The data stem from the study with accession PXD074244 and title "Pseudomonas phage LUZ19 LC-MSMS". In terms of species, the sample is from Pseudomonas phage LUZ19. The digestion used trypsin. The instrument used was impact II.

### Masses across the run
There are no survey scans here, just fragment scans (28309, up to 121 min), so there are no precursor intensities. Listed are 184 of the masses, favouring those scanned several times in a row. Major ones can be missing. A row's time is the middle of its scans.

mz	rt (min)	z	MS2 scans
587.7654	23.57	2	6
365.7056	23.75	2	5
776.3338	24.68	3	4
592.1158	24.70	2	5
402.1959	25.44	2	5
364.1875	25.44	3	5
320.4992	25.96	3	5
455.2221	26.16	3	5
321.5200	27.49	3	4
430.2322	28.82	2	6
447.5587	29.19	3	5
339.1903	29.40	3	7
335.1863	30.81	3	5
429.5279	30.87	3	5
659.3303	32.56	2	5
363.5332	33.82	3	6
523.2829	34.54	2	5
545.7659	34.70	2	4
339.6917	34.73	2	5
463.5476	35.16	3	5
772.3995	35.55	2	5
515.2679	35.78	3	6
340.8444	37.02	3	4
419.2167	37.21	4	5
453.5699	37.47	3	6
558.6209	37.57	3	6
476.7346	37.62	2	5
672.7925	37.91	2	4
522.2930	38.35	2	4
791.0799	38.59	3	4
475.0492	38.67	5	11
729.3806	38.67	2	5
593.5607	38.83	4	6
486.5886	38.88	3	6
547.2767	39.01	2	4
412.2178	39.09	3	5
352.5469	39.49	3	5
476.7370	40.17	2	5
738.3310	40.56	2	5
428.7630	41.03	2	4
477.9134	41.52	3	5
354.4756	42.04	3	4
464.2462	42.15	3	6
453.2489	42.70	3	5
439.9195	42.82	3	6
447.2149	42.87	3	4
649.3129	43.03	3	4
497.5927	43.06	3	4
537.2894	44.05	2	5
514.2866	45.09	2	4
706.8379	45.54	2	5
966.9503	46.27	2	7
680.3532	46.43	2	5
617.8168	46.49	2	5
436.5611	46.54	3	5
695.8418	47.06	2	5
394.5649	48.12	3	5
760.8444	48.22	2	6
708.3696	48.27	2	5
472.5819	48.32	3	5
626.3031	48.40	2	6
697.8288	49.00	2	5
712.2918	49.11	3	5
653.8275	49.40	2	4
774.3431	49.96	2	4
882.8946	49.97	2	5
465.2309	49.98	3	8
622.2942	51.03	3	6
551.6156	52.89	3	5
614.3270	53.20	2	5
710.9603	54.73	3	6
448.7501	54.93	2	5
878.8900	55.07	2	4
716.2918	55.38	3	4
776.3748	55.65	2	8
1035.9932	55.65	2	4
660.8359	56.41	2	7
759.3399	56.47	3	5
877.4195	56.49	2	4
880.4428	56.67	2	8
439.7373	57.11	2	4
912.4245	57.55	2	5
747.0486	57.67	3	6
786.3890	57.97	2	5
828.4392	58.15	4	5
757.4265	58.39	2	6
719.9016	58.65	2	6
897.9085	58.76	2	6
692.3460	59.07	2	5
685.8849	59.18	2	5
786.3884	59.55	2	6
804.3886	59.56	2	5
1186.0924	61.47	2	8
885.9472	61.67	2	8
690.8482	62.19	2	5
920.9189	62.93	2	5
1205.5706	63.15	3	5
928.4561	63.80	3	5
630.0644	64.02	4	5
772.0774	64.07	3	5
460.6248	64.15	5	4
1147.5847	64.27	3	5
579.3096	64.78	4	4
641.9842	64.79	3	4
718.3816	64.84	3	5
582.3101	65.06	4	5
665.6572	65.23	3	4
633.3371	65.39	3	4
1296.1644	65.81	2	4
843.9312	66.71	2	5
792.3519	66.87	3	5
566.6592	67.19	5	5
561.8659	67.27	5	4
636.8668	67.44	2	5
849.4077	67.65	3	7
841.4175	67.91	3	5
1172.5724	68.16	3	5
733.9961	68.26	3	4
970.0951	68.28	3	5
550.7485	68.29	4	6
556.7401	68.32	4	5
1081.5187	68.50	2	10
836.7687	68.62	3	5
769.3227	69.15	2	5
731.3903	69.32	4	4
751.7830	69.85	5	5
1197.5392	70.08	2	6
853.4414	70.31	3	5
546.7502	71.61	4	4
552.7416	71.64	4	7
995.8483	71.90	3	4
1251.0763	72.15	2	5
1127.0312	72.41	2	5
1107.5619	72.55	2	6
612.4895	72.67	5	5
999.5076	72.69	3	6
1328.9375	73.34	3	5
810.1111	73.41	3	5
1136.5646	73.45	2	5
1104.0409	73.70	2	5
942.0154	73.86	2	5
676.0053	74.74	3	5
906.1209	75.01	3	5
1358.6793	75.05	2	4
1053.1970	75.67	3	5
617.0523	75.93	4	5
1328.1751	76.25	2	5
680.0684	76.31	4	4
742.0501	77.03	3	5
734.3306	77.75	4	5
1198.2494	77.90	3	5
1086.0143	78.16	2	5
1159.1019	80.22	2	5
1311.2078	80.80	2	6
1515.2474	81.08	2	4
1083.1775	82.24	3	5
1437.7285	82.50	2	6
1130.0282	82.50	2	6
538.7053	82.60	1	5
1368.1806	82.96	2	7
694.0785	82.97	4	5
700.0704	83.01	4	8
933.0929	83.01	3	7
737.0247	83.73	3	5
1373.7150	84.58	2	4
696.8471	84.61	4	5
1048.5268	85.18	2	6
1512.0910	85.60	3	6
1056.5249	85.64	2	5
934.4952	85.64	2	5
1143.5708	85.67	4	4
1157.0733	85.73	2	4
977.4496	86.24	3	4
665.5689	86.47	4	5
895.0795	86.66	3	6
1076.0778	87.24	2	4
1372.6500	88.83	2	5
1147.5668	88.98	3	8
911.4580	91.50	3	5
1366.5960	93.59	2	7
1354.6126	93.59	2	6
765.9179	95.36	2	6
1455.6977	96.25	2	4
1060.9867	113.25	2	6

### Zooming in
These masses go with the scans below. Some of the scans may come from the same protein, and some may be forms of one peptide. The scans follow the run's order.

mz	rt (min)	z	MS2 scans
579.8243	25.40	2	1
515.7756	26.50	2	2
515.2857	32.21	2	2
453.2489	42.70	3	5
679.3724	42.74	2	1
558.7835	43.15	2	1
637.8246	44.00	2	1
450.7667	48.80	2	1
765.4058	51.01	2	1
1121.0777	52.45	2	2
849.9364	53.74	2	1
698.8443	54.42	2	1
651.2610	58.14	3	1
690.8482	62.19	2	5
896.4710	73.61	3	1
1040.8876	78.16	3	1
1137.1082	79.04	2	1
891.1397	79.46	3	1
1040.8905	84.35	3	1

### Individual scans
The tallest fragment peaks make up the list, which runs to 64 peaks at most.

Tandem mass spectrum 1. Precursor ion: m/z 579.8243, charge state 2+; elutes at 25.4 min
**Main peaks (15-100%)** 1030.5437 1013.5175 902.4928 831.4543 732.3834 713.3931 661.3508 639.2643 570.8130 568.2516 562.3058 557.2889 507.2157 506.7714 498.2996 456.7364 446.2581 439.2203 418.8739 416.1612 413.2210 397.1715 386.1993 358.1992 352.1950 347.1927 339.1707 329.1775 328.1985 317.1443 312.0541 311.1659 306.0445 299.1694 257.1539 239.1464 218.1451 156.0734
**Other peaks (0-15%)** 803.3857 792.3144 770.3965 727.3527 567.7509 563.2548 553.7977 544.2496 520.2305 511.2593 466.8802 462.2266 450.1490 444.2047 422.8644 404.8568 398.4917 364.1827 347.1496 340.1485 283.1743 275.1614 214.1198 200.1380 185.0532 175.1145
Fragment matches:
347.1927 → y3 +EAK
446.2581 → y4 +V
661.3508 → y6 +SQ
732.3834 → y7 +A
831.4543 → y8 +V
902.4928 → y9 +A
1030.5437 → y10 +Q
328.1985 → b3 +KQA
498.2996 → b5 +VA
713.3931 → b7 +SQ
506.7714 → b10++ +VEA
200.1380 → y2-H2O
329.1775 → y3-H2O
557.2889 → y5-NH3
1013.5175 → y10-NH3
239.1464 → b2-H2O
311.1659 → b3-NH3
570.8130 → precursor-H2O++
299.1694 → QAV internal
386.1993 → VASQ internal
444.2047 → SQVE internal
Sequences that fit:
#1 KQAVASQVEAK (0.99)

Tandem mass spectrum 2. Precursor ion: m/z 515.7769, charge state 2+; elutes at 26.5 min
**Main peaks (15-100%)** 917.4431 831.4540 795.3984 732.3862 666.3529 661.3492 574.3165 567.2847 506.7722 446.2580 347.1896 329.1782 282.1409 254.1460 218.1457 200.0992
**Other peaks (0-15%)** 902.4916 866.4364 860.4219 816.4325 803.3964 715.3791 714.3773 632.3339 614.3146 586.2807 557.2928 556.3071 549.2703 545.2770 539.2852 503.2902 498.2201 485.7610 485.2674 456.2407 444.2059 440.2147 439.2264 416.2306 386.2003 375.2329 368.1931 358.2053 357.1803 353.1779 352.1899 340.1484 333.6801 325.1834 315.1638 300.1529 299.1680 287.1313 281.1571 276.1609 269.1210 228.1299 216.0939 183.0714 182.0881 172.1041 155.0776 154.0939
Relative to scan 1, this peptide measures about 128.09 Da lighter. Recurring here: that scan's y3, y4, y6, y7, y8 and y9. Shifted by that mass: that scan's b3 to 200.0992 (b2 here).
Fragment matches:
218.1457 → y2 +AK
347.1896 → y3 +E
446.2580 → y4 +V
574.3165 → y5 +Q
661.3492 → y6 +S
732.3862 → y7 +A
831.4540 → y8 +V
416.2306 → y8++
902.4916 → y9 +A
200.0992 → b2 +QA
299.1680 → b3 +V
329.1782 → y3-H2O
556.3071 → y5-H2O
557.2928 → y5-NH3
714.3773 → y7-H2O
182.0881 → b2-H2O
281.1571 → b3-H2O
282.1409 → b3-NH3
353.1779 → b4-NH3
439.2264 → b5-H2O
440.2147 → b5-NH3
567.2847 → b6-H2O
666.3529 → b7-H2O
795.3984 → b8-H2O
866.4364 → b9-H2O
172.1041 → a2
506.7722 → precursor-H2O++
269.1210 → ASQ-H2O internal
287.1313 → ASQ internal
300.1529 → VEA internal
315.1638 → SQV internal
386.2003 → VASQ internal
444.2059 → SQVE internal
Sequences that fit:
#1 QAVASQVEAK (0.99)

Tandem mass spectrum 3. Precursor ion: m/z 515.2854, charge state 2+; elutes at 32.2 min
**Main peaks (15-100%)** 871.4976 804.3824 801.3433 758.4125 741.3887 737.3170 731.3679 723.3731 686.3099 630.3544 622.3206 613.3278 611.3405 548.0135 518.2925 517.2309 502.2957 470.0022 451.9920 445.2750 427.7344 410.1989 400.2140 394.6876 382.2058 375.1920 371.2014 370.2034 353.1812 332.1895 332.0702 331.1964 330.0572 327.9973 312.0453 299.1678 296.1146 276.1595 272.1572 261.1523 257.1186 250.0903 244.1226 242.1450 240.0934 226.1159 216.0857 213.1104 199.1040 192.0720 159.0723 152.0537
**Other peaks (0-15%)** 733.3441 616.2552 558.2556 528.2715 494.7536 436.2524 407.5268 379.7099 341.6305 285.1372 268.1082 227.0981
Fragment matches:
261.1523 → y2 +NK
332.1895 → y3 +A
445.2750 → y4 +L
502.2957 → y5 +G
630.3544 → y6 +Q
758.4125 → y7 +Q
379.7099 → y7++
871.4976 → y8 +L
436.2524 → y8++
272.1572 → b3 +SAL
400.2140 → b4 +Q
528.2715 → b5 +Q
613.3278 → y6-NH3
741.3887 → y7-NH3
371.2014 → y7-NH3++
427.7344 → y8-NH3++
382.2058 → b4-H2O
299.1678 → QGL internal
Sequences that fit:
#1 SALQQGLANK (0.99)

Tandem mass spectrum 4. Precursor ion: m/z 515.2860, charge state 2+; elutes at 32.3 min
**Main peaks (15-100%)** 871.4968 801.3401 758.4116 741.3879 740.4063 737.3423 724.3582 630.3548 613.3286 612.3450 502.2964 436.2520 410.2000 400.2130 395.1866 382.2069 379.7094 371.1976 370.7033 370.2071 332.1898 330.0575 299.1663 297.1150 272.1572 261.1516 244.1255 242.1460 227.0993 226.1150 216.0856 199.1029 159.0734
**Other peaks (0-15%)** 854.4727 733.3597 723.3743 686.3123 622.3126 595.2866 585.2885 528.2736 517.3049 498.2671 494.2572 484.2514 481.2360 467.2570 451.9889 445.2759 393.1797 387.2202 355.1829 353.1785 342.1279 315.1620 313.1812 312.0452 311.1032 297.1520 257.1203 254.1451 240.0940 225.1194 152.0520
Same precursor as scan 3 and at about the same time. The peaks in common include that scan's y3, y4, y5, y6, y7, y7++, y8 and y8++.
Fragment matches:
261.1516 → y2 +NK
332.1898 → y3 +A
445.2759 → y4 +L
502.2964 → y5 +G
630.3548 → y6 +Q
758.4116 → y7 +Q
379.7094 → y7++
871.4968 → y8 +L
436.2520 → y8++
159.0734 → b2 +SA
272.1572 → b3 +L
400.2130 → b4 +Q
528.2736 → b5 +Q
585.2885 → b6 +G
244.1255 → y2-NH3
315.1620 → y3-NH3
613.3286 → y6-NH3
741.3879 → y7-NH3
371.1976 → y7-NH3++
854.4727 → y8-NH3
254.1451 → b3-H2O
382.2069 → b4-H2O
242.1460 → LQ internal
257.1203 → QQ internal
370.2071 → LQQ internal
Sequences that fit:
#1 SALQQGLANK (0.99)

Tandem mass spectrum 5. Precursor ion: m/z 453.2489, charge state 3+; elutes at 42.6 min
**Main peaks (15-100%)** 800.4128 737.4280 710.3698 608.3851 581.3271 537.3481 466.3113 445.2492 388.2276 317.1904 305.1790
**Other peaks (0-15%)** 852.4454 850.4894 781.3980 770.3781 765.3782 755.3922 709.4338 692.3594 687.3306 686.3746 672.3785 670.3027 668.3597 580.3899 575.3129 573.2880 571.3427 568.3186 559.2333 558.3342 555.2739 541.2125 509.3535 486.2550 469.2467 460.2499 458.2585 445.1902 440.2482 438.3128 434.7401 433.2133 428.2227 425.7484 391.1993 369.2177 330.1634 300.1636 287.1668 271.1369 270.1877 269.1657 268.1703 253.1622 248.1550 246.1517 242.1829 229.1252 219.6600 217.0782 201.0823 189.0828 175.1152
Fragment matches:
175.1152 → y1 +R
246.1517 → y2 +A
317.1904 → y3 +A
388.2276 → y4 +A
445.2492 → y5 +G
558.3342 → y6 +L
672.3785 → y7 +N
242.1829 → b2 +LK
458.2585 → b4 +TD
571.3427 → b5 +L
686.3746 → b6 +D
800.4128 → b7 +N
229.1252 → y2-NH3
300.1636 → y3-NH3
428.2227 → y5-NH3
770.3781 → y8-NH3
440.2482 → b4-H2O
668.3597 → b6-H2O
271.1369 → GAAA internal
330.1634 → TDL internal
445.1902 → TDLD internal
Sequences that fit:
#1 LKTDLDNLGAAAR (0.99)

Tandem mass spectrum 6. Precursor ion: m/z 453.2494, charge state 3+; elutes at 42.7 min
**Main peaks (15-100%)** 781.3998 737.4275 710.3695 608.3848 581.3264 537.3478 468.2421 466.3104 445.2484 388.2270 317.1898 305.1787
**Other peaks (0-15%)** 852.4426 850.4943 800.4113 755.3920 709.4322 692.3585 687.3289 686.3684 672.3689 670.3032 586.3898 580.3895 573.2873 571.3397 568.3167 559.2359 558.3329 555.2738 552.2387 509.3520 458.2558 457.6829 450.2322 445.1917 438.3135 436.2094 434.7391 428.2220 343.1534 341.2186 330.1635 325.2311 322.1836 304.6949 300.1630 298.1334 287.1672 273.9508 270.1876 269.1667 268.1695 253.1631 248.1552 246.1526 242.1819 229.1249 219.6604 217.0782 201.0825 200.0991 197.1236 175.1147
The same precursor as scan 5 and at about the same time. Recurring here: that scan's b7, y1, y2, y3, y4, y5, y6 and y7.
Fragment matches:
175.1147 → y1 +R
246.1526 → y2 +A
317.1898 → y3 +A
388.2270 → y4 +A
445.2484 → y5 +G
558.3329 → y6 +L
672.3689 → y7 +N
242.1819 → b2 +LK
458.2558 → b4 +TD
571.3397 → b5 +L
686.3684 → b6 +D
800.4113 → b7 +N
229.1249 → y2-NH3
300.1630 → y3-NH3
428.2220 → y5-NH3
200.0991 → GAA internal
330.1635 → TDL internal
445.1917 → TDLD internal
Sequences that fit:
#1 LKTDLDNLGAAAR (0.99)

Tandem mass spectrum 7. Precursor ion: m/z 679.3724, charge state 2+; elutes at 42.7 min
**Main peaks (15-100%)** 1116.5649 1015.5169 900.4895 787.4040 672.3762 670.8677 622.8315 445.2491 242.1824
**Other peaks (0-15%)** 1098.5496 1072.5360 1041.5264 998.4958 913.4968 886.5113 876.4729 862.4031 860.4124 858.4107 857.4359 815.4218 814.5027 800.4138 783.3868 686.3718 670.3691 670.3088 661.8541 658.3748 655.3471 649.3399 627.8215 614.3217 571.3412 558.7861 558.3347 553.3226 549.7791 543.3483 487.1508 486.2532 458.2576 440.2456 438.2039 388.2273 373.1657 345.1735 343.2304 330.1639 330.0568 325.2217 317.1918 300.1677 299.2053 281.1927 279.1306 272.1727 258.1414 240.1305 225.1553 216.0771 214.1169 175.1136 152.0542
Same neutral mass as scan 6, in a different charge state and at about the same time. The peaks in common include that scan's b5, b6, b7, y3, y4, y5, y6 and y7.
Fragment matches:
317.1918 → y3 +AAR
388.2273 → y4 +A
445.2491 → y5 +G
558.3347 → y6 +L
672.3762 → y7 +N
787.4040 → y8 +D
900.4895 → y9 +L
1015.5169 → y10 +D
1116.5649 → y11 +T
558.7861 → y11++
622.8315 → y12++ +K
242.1824 → b2 +LK
343.2304 → b3 +T
458.2576 → b4 +D
571.3412 → b5 +L
686.3718 → b6 +D
800.4138 → b7 +N
913.4968 → b8 +L
300.1677 → y3-NH3
655.3471 → y7-NH3
998.4958 → y10-NH3
1098.5496 → y11-H2O
549.7791 → y11-H2O++
614.3217 → y12-NH3++
225.1553 → b2-NH3
325.2217 → b3-H2O
440.2456 → b4-H2O
783.3868 → b7-NH3
543.3483 → a5
658.3748 → a6
670.3691 → precursor-H2O++
670.8677 → precursor-NH3++
214.1169 → AAA internal
330.1639 → TDL internal
345.1735 → KTD internal
Sequences that fit:
#1 LKTDLDNLGAAAR (0.99)

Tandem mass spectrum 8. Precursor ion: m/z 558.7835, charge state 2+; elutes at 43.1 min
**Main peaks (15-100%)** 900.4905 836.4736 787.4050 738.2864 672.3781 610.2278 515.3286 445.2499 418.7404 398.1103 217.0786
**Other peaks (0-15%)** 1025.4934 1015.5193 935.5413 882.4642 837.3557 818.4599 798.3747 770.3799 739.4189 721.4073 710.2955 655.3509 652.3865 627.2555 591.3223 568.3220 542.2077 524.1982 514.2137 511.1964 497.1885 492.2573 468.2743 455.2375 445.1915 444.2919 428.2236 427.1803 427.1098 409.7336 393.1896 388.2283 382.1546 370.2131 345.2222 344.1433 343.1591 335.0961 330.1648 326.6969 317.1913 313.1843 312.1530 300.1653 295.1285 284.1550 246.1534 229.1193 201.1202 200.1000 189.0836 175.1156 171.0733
Relative to scan 5, this peptide measures about 241.17 Da lighter. Recurring here: that scan's y1, y2, y3, y4, y5 and y7. Moved by the same mass: that scan's b5 to 330.1648 (b3 here), b6 to 445.1915 (b4 here).
Fragment matches:
175.1156 → y1 +R
246.1534 → y2 +A
317.1913 → y3 +A
388.2283 → y4 +A
445.2499 → y5 +G
672.3781 → y7 +NL
787.4050 → y8 +D
900.4905 → y9 +L
1015.5193 → y10 +D
217.0786 → b2 +TD
330.1648 → b3 +L
445.1915 → b4 +D
300.1653 → y3-NH3
428.2236 → y5-NH3
655.3509 → y7-NH3
770.3799 → y8-NH3
882.4642 → y9-H2O
312.1530 → b3-H2O
427.1803 → b4-H2O
542.2077 → b5-NH3
189.0836 → a2
229.1193 → DL internal
313.1843 → LGAA internal
343.1591 → LDN internal
344.1433 → DLD internal
Sequences that fit:
#1 TDLDNLGAAAR (0.99)

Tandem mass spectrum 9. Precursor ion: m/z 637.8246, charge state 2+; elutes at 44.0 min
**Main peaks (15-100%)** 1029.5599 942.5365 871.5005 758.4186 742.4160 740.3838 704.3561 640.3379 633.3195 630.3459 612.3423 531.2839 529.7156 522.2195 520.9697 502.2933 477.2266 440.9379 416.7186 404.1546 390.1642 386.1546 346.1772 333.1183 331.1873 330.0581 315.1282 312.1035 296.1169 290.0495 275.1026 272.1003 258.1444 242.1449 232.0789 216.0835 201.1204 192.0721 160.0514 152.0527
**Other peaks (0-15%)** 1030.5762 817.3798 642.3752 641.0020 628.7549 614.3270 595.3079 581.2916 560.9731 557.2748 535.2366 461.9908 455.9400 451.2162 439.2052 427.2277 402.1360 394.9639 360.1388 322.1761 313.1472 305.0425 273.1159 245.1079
Compared with scan 4, the neutral mass is about 245.08 Da heavier. Recurring here: scan 4's y5, y6, y7 and y8. Moved by the same mass: that scan's b2 to 404.1546 (b5 here).
Fragment matches:
502.2933 → y5
630.3459 → y6 +Q
758.4186 → y7 +Q
871.5005 → y8 +L
942.5365 → y9 +A
1029.5599 → y10 +S
333.1183 → b4
404.1546 → b5 +A
386.1546 → b5-H2O
Sequences that fit:
#1 GGMSALQQGLANK (0.99)

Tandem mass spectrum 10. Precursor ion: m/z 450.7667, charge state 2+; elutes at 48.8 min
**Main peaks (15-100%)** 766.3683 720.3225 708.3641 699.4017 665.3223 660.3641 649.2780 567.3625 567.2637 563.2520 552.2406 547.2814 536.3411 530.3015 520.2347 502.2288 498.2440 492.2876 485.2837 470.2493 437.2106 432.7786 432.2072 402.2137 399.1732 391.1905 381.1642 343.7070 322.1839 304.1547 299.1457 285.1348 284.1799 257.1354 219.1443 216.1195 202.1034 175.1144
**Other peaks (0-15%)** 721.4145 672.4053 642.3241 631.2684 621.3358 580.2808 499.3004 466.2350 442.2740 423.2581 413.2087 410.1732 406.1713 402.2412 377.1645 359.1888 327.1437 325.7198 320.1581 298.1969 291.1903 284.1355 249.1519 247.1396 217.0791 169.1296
Fragment matches: no assignments
Sequences that fit: none found

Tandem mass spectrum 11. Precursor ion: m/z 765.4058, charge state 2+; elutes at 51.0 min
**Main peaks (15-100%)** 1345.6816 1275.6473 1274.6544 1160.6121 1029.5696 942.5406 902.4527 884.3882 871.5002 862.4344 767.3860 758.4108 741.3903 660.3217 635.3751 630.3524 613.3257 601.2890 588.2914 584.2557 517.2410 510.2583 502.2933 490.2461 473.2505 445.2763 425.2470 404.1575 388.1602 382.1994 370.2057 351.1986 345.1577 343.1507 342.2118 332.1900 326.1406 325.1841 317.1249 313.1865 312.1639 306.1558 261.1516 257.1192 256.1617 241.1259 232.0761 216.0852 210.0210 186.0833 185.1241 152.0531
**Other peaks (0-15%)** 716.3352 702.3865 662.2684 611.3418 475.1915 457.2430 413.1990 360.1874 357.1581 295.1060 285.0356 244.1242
Against scan 9, the neutral mass is about 255.16 Da heavier. Shared peaks include scan 9's y5, y6, y7, y8, y9 and y10. Moved by the same mass: that scan's b4 to 588.2914 (b7 here).
Fragment matches:
261.1516 → y2 +NK
332.1900 → y3 +A
445.2763 → y4 +L
502.2933 → y5 +G
630.3524 → y6 +Q
758.4108 → y7 +Q
871.5002 → y8 +L
942.5406 → y9 +A
1029.5696 → y10 +S
1160.6121 → y11 +M
1274.6544 → y13 +GG
1345.6816 → y14 +A
256.1617 → b3 +LAA
313.1865 → b4 +G
370.2057 → b5 +G
588.2914 → b7 +MS
613.3257 → y6-NH3
741.3903 → y7-NH3
342.2118 → a5
317.1249 → AGGM internal
Sequences that fit:
#1 LAAGGMSALQQGLANK (0.99)

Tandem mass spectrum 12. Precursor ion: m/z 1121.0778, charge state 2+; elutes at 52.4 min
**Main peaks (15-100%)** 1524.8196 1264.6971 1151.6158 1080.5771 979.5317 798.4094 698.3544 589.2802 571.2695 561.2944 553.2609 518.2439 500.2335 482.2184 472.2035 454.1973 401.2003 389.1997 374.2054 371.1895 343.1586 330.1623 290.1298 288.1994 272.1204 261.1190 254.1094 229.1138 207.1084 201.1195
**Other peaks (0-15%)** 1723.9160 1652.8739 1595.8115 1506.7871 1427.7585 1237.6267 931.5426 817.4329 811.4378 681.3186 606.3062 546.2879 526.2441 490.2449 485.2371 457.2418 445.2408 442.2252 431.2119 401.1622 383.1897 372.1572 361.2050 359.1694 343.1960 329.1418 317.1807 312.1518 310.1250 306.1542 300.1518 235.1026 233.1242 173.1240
Fragment matches:
288.1994 → y2 +LR
561.2944 → y5 +SAD
698.3544 → y6 +H
811.4378 → y7 +I
979.5317 → y9 +PA
1080.5771 → y10 +T
1151.6158 → y11 +A
1264.6971 → y12 +L
1427.7585 → y13 +Y
1524.8196 → y14 +P
1652.8739 → y15 +Q
1723.9160 → y16 +A
290.1298 → b3 +STT
389.1997 → b4 +V
518.2439 → b5 +E
589.2802 → b6 +A
457.2418 → y4-NH3
681.3186 → y6-NH3
1506.7871 → y14-H2O
272.1204 → b3-H2O
371.1895 → b4-H2O
500.2335 → b5-H2O
571.2695 → b6-H2O
361.2050 → a4
300.1518 → VEA internal
312.1518 → TVE-H2O internal
329.1418 → EAQ internal
330.1623 → TVE internal
374.2054 → PYL internal
401.2003 → TVEA internal
431.2119 → TTVE internal
445.2408 → PYLA internal
546.2879 → PYLAT internal
Sequences that fit:
#1 STTVEAQPYLATPAIHSADLR (0.99)

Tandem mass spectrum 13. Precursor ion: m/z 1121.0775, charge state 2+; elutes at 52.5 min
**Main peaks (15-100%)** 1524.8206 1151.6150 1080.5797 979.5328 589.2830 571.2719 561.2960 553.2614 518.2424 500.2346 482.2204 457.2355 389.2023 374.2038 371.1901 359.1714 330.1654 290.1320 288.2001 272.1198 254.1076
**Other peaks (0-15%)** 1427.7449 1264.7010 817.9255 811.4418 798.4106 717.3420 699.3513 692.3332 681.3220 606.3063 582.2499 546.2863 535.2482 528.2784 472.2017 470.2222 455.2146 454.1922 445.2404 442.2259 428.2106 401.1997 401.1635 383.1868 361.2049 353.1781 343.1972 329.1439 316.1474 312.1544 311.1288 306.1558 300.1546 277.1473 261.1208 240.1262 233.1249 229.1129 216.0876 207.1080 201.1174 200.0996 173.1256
The same precursor as scan 12 and at about the same time. Recurring here: that scan's y2, y5, y7, y9, y10, y11, y12 and y14.
Fragment matches:
288.2001 → y2 +LR
561.2960 → y5 +SAD
811.4418 → y7 +IH
979.5328 → y9 +PA
1080.5797 → y10 +T
1151.6150 → y11 +A
1264.7010 → y12 +L
1524.8206 → y14 +PY
290.1320 → b3 +STT
389.2023 → b4 +V
518.2424 → b5 +E
589.2830 → b6 +A
717.3420 → b7 +Q
457.2355 → y4-NH3
681.3220 → y6-NH3
817.9255 → y15-H2O++
272.1198 → b3-H2O
371.1901 → b4-H2O
500.2346 → b5-H2O
571.2719 → b6-H2O
361.2049 → a4
261.1208 → PY internal
300.1546 → VEA internal
312.1544 → TVE-H2O internal
329.1439 → EAQ internal
330.1654 → TVE internal
401.1997 → TVEA internal
428.2106 → VEAQ internal
Sequences that fit:
#1 STTVEAQPYLATPAIHSADLR (0.99)

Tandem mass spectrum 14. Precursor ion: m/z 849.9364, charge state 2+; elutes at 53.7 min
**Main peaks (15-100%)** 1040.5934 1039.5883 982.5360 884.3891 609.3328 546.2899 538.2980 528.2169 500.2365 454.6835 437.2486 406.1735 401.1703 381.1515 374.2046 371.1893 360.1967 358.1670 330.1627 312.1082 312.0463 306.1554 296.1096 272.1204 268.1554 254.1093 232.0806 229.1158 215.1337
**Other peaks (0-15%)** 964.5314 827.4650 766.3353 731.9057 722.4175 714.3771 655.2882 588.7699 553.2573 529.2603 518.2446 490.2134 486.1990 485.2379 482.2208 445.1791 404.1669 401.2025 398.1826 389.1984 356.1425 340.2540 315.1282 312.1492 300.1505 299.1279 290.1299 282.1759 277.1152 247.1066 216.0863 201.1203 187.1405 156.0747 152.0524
Compared with scan 13, this peptide measures about 542.28 Da lighter. Recurring here: that scan's b3, b4 and b5. Moved by the same mass: scan 13's y9 to 437.2486 (y4 here), y10 to 538.2980 (y5 here), y11 to 609.3328 (y6 here), y12 to 722.4175 (y7 here), y14 to 982.5360 (y9 here).
Fragment matches:
156.0747 → y1 +H
437.2486 → y4 +PAI
538.2980 → y5 +T
609.3328 → y6 +A
722.4175 → y7 +L
982.5360 → y9 +PY
290.1299 → b3 +STT
389.1984 → b4 +V
518.2446 → b5 +E
964.5314 → y9-H2O
272.1204 → b3-H2O
371.1893 → b4-H2O
500.2365 → b5-H2O
330.1627 → TVE internal
374.2046 → PYL internal
401.2025 → TVEA internal
546.2899 → PYLAT internal
Sequences that fit:
#1 STTVEAQPYLATPAIH (0.99)

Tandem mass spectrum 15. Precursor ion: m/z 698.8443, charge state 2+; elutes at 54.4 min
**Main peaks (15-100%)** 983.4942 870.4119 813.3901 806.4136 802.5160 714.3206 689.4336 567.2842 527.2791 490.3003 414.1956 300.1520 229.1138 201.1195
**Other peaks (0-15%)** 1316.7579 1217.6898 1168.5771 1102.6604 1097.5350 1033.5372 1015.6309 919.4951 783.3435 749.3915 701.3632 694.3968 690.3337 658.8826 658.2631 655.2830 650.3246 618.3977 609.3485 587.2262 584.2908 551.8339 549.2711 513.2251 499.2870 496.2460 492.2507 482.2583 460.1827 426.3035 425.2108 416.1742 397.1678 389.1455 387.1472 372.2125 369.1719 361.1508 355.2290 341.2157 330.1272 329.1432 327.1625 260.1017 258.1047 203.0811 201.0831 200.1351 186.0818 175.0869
Fragment matches:
425.2108 → y3 +SYR
496.2460 → y4 +A
567.2842 → y5 +A
714.3206 → y6 +M[+15.9949]
813.3901 → y7 +V
870.4119 → y8 +G
983.4942 → y9 +L
492.2507 → y9++
1097.5350 → y10 +N
549.2711 → y10++
1168.5771 → y11 +A
229.1138 → b2 +DI
300.1520 → b3 +A
414.1956 → b4 +N
527.2791 → b5 +L
650.3246 → y6-CH4SO
749.3915 → y7-CH4SO
806.4136 → y8-CH4SO
919.4951 → y9-CH4SO
1033.5372 → y10-CH4SO
397.1678 → b4-NH3
201.1195 → a2
499.2870 → a5
690.3337 → precursor-NH3++
Sequences that fit:
#1 DIANLGVM[+15.9949]AASYR (0.99)

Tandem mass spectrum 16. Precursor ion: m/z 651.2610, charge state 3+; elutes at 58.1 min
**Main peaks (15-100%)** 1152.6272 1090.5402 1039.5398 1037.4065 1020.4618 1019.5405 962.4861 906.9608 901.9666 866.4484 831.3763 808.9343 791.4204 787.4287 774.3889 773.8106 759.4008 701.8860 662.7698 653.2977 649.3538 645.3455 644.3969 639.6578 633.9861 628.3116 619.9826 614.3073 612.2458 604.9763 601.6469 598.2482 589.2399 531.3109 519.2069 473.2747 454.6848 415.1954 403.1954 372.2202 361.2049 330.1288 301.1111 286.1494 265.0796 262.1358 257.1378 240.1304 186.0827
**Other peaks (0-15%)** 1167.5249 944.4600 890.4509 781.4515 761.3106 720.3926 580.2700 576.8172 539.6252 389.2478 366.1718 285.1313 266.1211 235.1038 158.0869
Fragment matches: no assignments
Sequences that fit: unknown

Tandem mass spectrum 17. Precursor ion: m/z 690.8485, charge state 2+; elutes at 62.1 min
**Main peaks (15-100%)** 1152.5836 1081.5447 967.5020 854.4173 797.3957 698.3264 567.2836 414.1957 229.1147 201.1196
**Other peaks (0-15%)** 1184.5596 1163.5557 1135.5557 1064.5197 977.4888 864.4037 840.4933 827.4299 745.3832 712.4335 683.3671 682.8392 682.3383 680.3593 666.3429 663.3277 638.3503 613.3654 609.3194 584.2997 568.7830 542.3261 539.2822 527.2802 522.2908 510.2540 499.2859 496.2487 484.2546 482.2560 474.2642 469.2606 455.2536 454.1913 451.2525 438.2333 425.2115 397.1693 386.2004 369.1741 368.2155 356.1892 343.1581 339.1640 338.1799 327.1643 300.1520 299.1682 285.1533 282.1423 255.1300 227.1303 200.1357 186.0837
Compared with scan 15, this peptide measures about 15.99 Da lighter. Shared peaks include scan 15's b2, b3, b4, b5, y3, y4 and y5. Moved by the same mass, divided by the ion's charge: that scan's y6 to 698.3264, y7 to 797.3957, y8 to 854.4173, y9 to 967.5020, y9++ to 484.2546.
Fragment matches:
338.1799 → y2 +YR
425.2115 → y3 +S
496.2487 → y4 +A
567.2836 → y5 +A
698.3264 → y6 +M
797.3957 → y7 +V
854.4173 → y8 +G
967.5020 → y9 +L
484.2546 → y9++
1081.5447 → y10 +N
1152.5836 → y11 +A
229.1147 → b2 +DI
300.1520 → b3 +A
414.1957 → b4 +N
527.2802 → b5 +L
584.2997 → b6 +G
683.3671 → b7 +V
1064.5197 → y10-NH3
1135.5557 → y11-NH3
282.1423 → b3-H2O
397.1693 → b4-NH3
510.2540 → b5-NH3
666.3429 → b7-NH3
201.1196 → a2
386.2004 → a4
499.2859 → a5
682.3383 → precursor-NH3++
285.1533 → NLG internal
299.1682 → IAN internal
356.1892 → ANLG internal
682.8392 → precursor-NH3++ iso1
Sequences that fit:
#1 DIANLGVMAASYR (0.99)

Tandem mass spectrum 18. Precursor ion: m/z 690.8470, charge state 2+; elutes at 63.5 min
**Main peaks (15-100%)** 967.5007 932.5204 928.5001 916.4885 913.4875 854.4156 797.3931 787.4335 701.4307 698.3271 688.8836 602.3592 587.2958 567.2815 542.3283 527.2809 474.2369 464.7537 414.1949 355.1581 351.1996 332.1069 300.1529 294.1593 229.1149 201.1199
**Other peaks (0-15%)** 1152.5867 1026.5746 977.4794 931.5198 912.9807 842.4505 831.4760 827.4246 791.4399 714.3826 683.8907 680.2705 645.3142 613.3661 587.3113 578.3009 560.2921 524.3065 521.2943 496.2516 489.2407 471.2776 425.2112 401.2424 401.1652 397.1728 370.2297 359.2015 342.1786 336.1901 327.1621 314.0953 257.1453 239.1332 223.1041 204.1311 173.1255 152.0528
The same precursor as scan 17. The peaks in common include that scan's y3, y4, y5, y6, y7, y8, y9 and y11.
Fragment matches:
425.2112 → y3 +SYR
496.2516 → y4 +A
567.2815 → y5 +A
698.3271 → y6 +M
797.3931 → y7 +V
854.4156 → y8 +G
967.5007 → y9 +L
1152.5867 → y11 +AN
229.1149 → b2 +DI
300.1529 → b3 +A
414.1949 → b4 +N
527.2809 → b5 +L
397.1728 → b4-NH3
201.1199 → a2
Sequences that fit:
#1 DIANLGVMAASYR (0.99)

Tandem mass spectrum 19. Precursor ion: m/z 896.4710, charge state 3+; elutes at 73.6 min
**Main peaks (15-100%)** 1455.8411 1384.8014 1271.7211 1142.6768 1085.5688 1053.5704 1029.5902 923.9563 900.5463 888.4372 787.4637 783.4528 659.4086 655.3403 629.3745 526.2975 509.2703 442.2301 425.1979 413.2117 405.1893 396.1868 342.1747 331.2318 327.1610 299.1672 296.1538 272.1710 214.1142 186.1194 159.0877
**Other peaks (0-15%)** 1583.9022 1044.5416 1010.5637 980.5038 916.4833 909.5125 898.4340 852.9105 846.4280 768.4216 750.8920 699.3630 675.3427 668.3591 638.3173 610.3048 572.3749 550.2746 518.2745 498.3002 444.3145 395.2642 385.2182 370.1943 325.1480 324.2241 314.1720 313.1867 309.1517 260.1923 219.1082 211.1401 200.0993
Fragment matches:
675.3427 → y5
916.4833 → y8 +GLA
1044.5416 → y9 +Q
852.9105 → y16++
888.4372 → y17++ +A
923.9563 → y18++ +A
980.5038 → y19++ +L
1085.5688 → y21++ +PL
405.1893 → b3 +AFW
518.2745 → b4 +L
1053.5704 → y21-CH4SO++
Sequences that fit:
#1 AFWLPLLAAGGM[+15.9949]SALQQGLANKEER (0.90)

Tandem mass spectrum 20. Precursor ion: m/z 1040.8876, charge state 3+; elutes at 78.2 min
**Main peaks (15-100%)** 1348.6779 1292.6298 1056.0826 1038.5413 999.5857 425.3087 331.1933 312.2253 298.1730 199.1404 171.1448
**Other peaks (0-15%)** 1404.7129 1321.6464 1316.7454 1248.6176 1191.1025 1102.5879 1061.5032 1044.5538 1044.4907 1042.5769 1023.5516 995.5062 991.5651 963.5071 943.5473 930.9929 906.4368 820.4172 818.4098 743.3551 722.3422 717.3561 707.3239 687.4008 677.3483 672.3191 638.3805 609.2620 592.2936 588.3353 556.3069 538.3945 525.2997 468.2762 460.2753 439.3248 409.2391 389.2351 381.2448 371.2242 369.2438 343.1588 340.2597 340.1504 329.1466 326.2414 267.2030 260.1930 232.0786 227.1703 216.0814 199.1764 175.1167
Fragment matches:
260.1930 → y2 +LK
389.2351 → y3 +E
460.2753 → y4 +A
588.3353 → y5 +Q
687.4008 → y6 +V
1316.7454 → y12
930.9929 → y16++
995.5062 → y17++ +E
1191.1025 → y20++ +YEV
1248.6176 → y21++ +D
1348.6779 → y23++ +IS
199.1404 → b2 +VV
312.2253 → b3 +L
425.3087 → b4 +I
538.3945 → b5 +I
371.2242 → y3-H2O
326.2414 → VLI internal
329.1466 → QAE internal
340.2597 → LII internal
439.3248 → VLII internal
Sequences that fit:
#1 VVLIISDYEVEPFHYTLTNSLVQAELK (0.99)

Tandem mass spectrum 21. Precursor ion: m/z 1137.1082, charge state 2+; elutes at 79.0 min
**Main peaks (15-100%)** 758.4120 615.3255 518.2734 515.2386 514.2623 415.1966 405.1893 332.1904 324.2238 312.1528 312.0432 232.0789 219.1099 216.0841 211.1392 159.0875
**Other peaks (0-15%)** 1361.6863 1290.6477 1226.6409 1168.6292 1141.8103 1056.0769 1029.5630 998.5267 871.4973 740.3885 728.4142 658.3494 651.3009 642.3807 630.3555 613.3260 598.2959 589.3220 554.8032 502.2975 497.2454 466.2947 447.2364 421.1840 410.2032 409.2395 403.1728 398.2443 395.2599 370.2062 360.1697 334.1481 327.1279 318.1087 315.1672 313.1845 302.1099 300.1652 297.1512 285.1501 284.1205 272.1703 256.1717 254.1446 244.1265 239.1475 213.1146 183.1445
Compared with scan 19, this peptide measures about 414.19 Da lighter. Recurring here: that scan's b3 and b4. Shifted by that mass: that scan's y8 to 502.2975 (y5 here), y9 to 630.3555 (y6 here).
Fragment matches:
332.1904 → y3 +ANK
502.2975 → y5 +GL
630.3555 → y6 +Q
758.4120 → y7 +Q
871.4973 → y8 +L
1029.5630 → y10 +SA
1290.6477 → y13 +GGM[+15.9949]
1361.6863 → y14 +A
219.1099 → b2 +AF
405.1893 → b3 +W
518.2734 → b4 +L
615.3255 → b5 +P
728.4142 → b6 +L
244.1265 → y2-NH3
315.1672 → y3-NH3
613.3260 → y6-NH3
1226.6409 → b12-H2O
313.1845 → ALQ internal
324.2238 → LPL internal
370.2062 → LQQ internal
447.2364 → FWL internal
Sequences that fit:
#1 AFWLPLLAAGGM[+15.9949]SALQQGLANK (0.99)

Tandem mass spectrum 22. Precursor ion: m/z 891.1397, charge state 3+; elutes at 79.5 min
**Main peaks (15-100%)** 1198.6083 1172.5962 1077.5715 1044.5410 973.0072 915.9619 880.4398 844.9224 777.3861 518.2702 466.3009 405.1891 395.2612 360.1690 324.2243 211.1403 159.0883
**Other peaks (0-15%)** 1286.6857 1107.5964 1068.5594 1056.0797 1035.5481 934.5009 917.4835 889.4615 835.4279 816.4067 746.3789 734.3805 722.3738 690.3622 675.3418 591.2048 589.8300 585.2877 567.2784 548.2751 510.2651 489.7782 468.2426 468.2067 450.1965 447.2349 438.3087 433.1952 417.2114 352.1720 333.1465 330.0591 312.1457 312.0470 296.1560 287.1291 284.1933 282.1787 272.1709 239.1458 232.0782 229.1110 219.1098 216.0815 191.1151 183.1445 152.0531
Compared with scan 19, the neutral mass is about 15.99 Da lighter. Shared peaks include that scan's b3, b4, y5 and y9. Shifted by that mass, divided by the ion's charge: scan 19's y16++ to 844.9224, y17++ to 880.4398, y18++ to 915.9619, y21++ to 1077.5715.
Fragment matches:
675.3418 → y5
746.3789 → y6 +A
1044.5410 → y9 +QGL
1172.5962 → y10 +Q
722.3738 → y13++ +SAL
816.4067 → y15++ +GM
844.9224 → y16++ +G
880.4398 → y17++ +A
915.9619 → y18++ +A
1077.5715 → y21++ +PLL
219.1098 → b2 +AF
405.1891 → b3 +W
518.2702 → b4 +L
1068.5594 → y21-H2O++
191.1151 → a2
395.2612 → PLLA internal
447.2349 → FWL internal
466.3009 → PLLAA internal
Sequences that fit:
#1 AFWLPLLAAGGMSALQQGLANKEER (0.99)

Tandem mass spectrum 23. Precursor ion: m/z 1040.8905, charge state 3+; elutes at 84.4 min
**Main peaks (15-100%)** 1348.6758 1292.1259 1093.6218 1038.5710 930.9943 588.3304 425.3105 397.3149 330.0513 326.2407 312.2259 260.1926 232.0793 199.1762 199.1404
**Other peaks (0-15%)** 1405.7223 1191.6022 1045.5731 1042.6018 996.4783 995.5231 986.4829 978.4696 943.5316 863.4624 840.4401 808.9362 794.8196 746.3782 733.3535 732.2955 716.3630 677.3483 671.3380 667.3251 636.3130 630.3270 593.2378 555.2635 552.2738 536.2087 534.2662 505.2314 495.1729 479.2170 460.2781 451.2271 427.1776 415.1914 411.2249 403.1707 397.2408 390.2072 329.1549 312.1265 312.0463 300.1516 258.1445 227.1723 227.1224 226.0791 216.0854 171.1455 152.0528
Same precursor as scan 20, but 6 min later. Shared peaks include that scan's b3, b4, y2, y4, y5, y16++, y17++ and y23++.
Fragment matches:
260.1926 → y2 +LK
460.2781 → y4 +AE
588.3304 → y5 +Q
808.9362 → y14++
930.9943 → y16++ +PF
995.5231 → y17++ +E
1292.1259 → y22++
1348.6758 → y23++ +I
199.1404 → b2 +VV
312.2259 → b3 +L
425.3105 → b4 +I
397.3149 → a4
326.2407 → VLI internal
495.1729 → SDYE internal
Sequences that fit:
#1 VVLIISDYEVEPFHYTLTNSLVQAELK (0.90)

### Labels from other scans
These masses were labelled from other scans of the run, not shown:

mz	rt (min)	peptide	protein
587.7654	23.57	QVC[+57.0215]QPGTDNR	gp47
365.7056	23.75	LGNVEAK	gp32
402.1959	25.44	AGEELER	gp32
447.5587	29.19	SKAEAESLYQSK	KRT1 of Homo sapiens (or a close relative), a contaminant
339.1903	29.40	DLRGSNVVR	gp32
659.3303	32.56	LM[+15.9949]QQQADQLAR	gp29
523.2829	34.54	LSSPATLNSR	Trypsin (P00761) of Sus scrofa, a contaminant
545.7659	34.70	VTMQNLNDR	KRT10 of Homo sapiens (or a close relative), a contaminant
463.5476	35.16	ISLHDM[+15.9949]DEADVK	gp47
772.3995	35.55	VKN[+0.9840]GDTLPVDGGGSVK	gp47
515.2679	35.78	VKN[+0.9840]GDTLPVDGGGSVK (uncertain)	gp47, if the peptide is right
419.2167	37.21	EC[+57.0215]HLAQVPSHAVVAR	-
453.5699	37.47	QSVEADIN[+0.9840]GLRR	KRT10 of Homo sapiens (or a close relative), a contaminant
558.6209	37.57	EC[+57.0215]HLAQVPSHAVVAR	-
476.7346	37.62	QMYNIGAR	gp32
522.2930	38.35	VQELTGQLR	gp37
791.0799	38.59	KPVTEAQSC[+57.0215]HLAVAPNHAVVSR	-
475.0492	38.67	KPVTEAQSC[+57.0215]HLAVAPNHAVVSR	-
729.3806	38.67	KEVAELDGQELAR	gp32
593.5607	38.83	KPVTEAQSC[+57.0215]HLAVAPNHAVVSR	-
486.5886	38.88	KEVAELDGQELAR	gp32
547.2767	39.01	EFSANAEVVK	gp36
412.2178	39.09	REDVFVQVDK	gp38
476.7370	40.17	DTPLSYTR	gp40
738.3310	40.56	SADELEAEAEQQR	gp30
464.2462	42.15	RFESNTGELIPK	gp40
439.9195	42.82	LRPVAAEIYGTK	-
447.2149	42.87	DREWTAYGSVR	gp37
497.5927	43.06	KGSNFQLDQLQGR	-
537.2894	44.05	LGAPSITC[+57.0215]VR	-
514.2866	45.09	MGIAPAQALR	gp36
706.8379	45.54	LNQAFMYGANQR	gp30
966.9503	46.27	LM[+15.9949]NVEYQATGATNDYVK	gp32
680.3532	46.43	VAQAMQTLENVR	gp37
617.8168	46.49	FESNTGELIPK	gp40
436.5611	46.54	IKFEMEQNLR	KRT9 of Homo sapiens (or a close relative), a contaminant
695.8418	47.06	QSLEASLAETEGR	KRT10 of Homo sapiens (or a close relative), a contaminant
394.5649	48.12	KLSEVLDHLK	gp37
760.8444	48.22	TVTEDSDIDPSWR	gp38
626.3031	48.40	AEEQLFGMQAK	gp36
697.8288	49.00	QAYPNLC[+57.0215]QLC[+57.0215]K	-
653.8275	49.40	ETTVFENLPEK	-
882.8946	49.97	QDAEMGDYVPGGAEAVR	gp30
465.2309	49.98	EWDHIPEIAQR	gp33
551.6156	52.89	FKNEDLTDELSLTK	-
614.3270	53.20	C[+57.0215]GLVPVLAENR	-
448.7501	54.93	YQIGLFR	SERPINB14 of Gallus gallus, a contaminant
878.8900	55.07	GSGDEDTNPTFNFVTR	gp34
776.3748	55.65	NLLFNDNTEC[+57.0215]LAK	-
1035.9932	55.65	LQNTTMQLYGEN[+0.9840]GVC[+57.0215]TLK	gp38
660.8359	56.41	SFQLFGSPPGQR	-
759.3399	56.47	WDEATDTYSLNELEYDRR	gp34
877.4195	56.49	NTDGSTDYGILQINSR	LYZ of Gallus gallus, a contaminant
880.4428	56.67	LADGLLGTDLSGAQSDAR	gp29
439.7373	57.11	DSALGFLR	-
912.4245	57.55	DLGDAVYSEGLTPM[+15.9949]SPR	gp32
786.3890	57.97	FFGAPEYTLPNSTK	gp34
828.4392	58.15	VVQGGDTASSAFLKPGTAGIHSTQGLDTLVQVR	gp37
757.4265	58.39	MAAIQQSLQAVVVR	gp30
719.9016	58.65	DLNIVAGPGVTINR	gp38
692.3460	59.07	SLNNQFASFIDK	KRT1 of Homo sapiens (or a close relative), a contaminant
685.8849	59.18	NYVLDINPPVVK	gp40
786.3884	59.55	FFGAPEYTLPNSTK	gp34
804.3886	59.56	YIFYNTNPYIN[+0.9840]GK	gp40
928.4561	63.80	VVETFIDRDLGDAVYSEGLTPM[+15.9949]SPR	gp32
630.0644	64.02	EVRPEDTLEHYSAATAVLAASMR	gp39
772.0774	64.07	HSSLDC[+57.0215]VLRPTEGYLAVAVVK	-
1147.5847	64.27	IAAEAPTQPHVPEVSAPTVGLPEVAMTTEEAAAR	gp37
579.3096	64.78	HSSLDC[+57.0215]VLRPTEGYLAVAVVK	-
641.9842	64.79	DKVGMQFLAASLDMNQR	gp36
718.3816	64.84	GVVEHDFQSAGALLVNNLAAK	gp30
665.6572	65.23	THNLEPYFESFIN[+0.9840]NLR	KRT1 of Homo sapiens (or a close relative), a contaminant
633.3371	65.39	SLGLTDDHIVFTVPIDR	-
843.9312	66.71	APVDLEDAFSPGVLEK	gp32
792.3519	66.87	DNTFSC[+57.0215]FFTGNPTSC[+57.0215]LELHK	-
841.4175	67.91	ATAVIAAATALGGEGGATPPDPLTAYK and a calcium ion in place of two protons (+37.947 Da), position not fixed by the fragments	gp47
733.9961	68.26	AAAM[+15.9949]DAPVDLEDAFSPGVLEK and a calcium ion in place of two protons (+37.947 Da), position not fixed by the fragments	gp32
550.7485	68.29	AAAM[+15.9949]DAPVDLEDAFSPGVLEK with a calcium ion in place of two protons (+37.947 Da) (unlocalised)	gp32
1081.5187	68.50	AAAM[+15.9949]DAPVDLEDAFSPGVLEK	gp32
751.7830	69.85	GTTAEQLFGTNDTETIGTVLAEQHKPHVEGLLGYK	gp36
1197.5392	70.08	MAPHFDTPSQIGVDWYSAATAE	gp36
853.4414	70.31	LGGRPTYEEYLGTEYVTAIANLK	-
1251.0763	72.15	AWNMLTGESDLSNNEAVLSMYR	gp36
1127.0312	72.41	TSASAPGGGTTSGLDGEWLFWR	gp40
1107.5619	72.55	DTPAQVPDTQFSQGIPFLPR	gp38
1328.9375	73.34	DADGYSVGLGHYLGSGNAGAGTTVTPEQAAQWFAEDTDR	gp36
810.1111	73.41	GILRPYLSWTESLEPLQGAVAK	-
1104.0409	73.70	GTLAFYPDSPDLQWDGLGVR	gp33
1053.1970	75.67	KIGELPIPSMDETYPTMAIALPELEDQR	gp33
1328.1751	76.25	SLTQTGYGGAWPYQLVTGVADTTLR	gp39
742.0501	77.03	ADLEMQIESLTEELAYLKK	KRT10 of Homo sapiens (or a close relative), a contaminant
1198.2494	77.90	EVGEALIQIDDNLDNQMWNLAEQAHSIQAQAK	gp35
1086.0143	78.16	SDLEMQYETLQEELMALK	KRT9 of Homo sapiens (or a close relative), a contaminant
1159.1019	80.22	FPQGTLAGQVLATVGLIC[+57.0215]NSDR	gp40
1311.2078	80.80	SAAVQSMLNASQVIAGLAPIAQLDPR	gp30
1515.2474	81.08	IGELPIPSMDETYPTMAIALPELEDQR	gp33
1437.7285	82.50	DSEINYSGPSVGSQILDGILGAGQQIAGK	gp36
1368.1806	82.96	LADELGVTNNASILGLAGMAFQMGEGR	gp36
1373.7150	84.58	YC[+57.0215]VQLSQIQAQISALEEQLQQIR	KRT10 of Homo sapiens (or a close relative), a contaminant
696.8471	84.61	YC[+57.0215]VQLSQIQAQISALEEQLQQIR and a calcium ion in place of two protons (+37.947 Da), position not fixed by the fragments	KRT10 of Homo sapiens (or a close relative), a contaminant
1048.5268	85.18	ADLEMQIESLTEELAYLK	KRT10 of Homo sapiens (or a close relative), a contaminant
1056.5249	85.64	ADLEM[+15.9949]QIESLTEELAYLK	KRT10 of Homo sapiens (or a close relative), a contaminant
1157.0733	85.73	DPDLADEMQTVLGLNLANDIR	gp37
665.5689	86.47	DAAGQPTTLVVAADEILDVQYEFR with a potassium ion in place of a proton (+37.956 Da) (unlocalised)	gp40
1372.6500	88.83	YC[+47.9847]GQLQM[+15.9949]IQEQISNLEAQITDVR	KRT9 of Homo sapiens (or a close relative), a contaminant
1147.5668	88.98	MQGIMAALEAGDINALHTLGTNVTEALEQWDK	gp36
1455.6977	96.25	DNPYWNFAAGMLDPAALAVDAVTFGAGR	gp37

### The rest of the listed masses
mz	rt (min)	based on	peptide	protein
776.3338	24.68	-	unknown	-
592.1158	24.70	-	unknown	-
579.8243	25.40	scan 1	KQAVASQVEAK	gp35
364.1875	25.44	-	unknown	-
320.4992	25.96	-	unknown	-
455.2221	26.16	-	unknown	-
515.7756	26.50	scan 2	QAVASQVEAK	gp35
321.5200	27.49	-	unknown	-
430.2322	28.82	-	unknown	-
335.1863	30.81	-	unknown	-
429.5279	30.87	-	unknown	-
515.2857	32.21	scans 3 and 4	SALQQGLANK	gp35
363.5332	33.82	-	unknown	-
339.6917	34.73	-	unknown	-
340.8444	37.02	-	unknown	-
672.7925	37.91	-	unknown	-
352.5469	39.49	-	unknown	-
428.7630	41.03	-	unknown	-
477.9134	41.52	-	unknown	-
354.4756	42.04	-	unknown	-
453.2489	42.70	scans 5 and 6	LKTDLDNLGAAAR	gp35
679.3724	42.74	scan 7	LKTDLDNLGAAAR	gp35
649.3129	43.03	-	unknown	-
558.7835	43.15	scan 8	TDLDNLGAAAR	gp35
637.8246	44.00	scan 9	GGMSALQQGLANK	gp35
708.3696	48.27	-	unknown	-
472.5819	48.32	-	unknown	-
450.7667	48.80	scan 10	unknown	-
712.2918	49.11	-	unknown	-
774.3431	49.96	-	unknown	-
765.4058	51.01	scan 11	LAAGGMSALQQGLANK	gp35
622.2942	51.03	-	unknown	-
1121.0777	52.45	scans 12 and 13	STTVEAQPYLATPAIHSADLR	gp39
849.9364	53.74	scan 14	STTVEAQPYLATPAIH	gp39
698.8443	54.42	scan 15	DIANLGVM[+15.9949]AASYR	gp35
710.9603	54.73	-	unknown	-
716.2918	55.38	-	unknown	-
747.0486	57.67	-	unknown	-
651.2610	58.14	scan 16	unknown	-
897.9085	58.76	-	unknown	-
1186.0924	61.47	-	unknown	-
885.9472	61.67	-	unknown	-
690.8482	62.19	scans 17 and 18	DIANLGVMAASYR	gp35
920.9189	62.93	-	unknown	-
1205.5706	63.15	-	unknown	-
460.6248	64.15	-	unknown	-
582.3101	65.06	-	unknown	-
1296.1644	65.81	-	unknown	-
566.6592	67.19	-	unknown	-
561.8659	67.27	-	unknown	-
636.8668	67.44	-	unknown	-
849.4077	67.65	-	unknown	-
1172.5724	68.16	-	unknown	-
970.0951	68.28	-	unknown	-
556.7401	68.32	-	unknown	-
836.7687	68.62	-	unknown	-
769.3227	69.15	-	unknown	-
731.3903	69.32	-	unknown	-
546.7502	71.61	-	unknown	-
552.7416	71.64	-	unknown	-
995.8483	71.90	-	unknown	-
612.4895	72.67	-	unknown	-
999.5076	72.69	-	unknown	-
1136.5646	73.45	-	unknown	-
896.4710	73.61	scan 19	AFWLPLLAAGGM[+15.9949]SALQQGLANKEER	gp35
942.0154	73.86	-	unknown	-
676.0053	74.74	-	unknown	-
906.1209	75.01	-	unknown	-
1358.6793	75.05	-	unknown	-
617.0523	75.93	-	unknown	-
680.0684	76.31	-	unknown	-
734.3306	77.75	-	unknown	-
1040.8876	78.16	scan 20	VVLIISDYEVEPFHYTLTNSLVQAELK	gp39
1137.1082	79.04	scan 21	AFWLPLLAAGGM[+15.9949]SALQQGLANK	gp35
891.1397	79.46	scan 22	AFWLPLLAAGGMSALQQGLANKEER	gp35
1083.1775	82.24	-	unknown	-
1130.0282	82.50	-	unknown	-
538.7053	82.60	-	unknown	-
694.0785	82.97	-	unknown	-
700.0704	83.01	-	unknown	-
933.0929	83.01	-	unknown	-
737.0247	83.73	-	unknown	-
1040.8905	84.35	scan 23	VVLIISDYEVEPFHYTLTNSLVQAELK	gp39
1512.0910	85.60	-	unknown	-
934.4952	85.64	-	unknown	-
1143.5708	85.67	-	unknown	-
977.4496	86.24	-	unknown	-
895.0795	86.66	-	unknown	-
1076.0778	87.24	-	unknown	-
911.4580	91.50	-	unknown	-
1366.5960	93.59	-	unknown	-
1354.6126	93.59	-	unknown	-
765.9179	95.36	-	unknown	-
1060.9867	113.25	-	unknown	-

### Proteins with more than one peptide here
- Scans 1, 2, 3, 4, 5, 6, 7, 8, 9, 11, 15, 17, 18, 19, 21 and 22: 10 peptides of Internal virion protein (gp35, A9J7C2). These scans cover residues 2-26 and 37-73 of its 181 residues.
- Scans 12, 13, 14, 20 and 23: 3 peptides of Tail fibre protein (gp39, A9J7C8). These scans cover residues 103-150 of its 152 residues.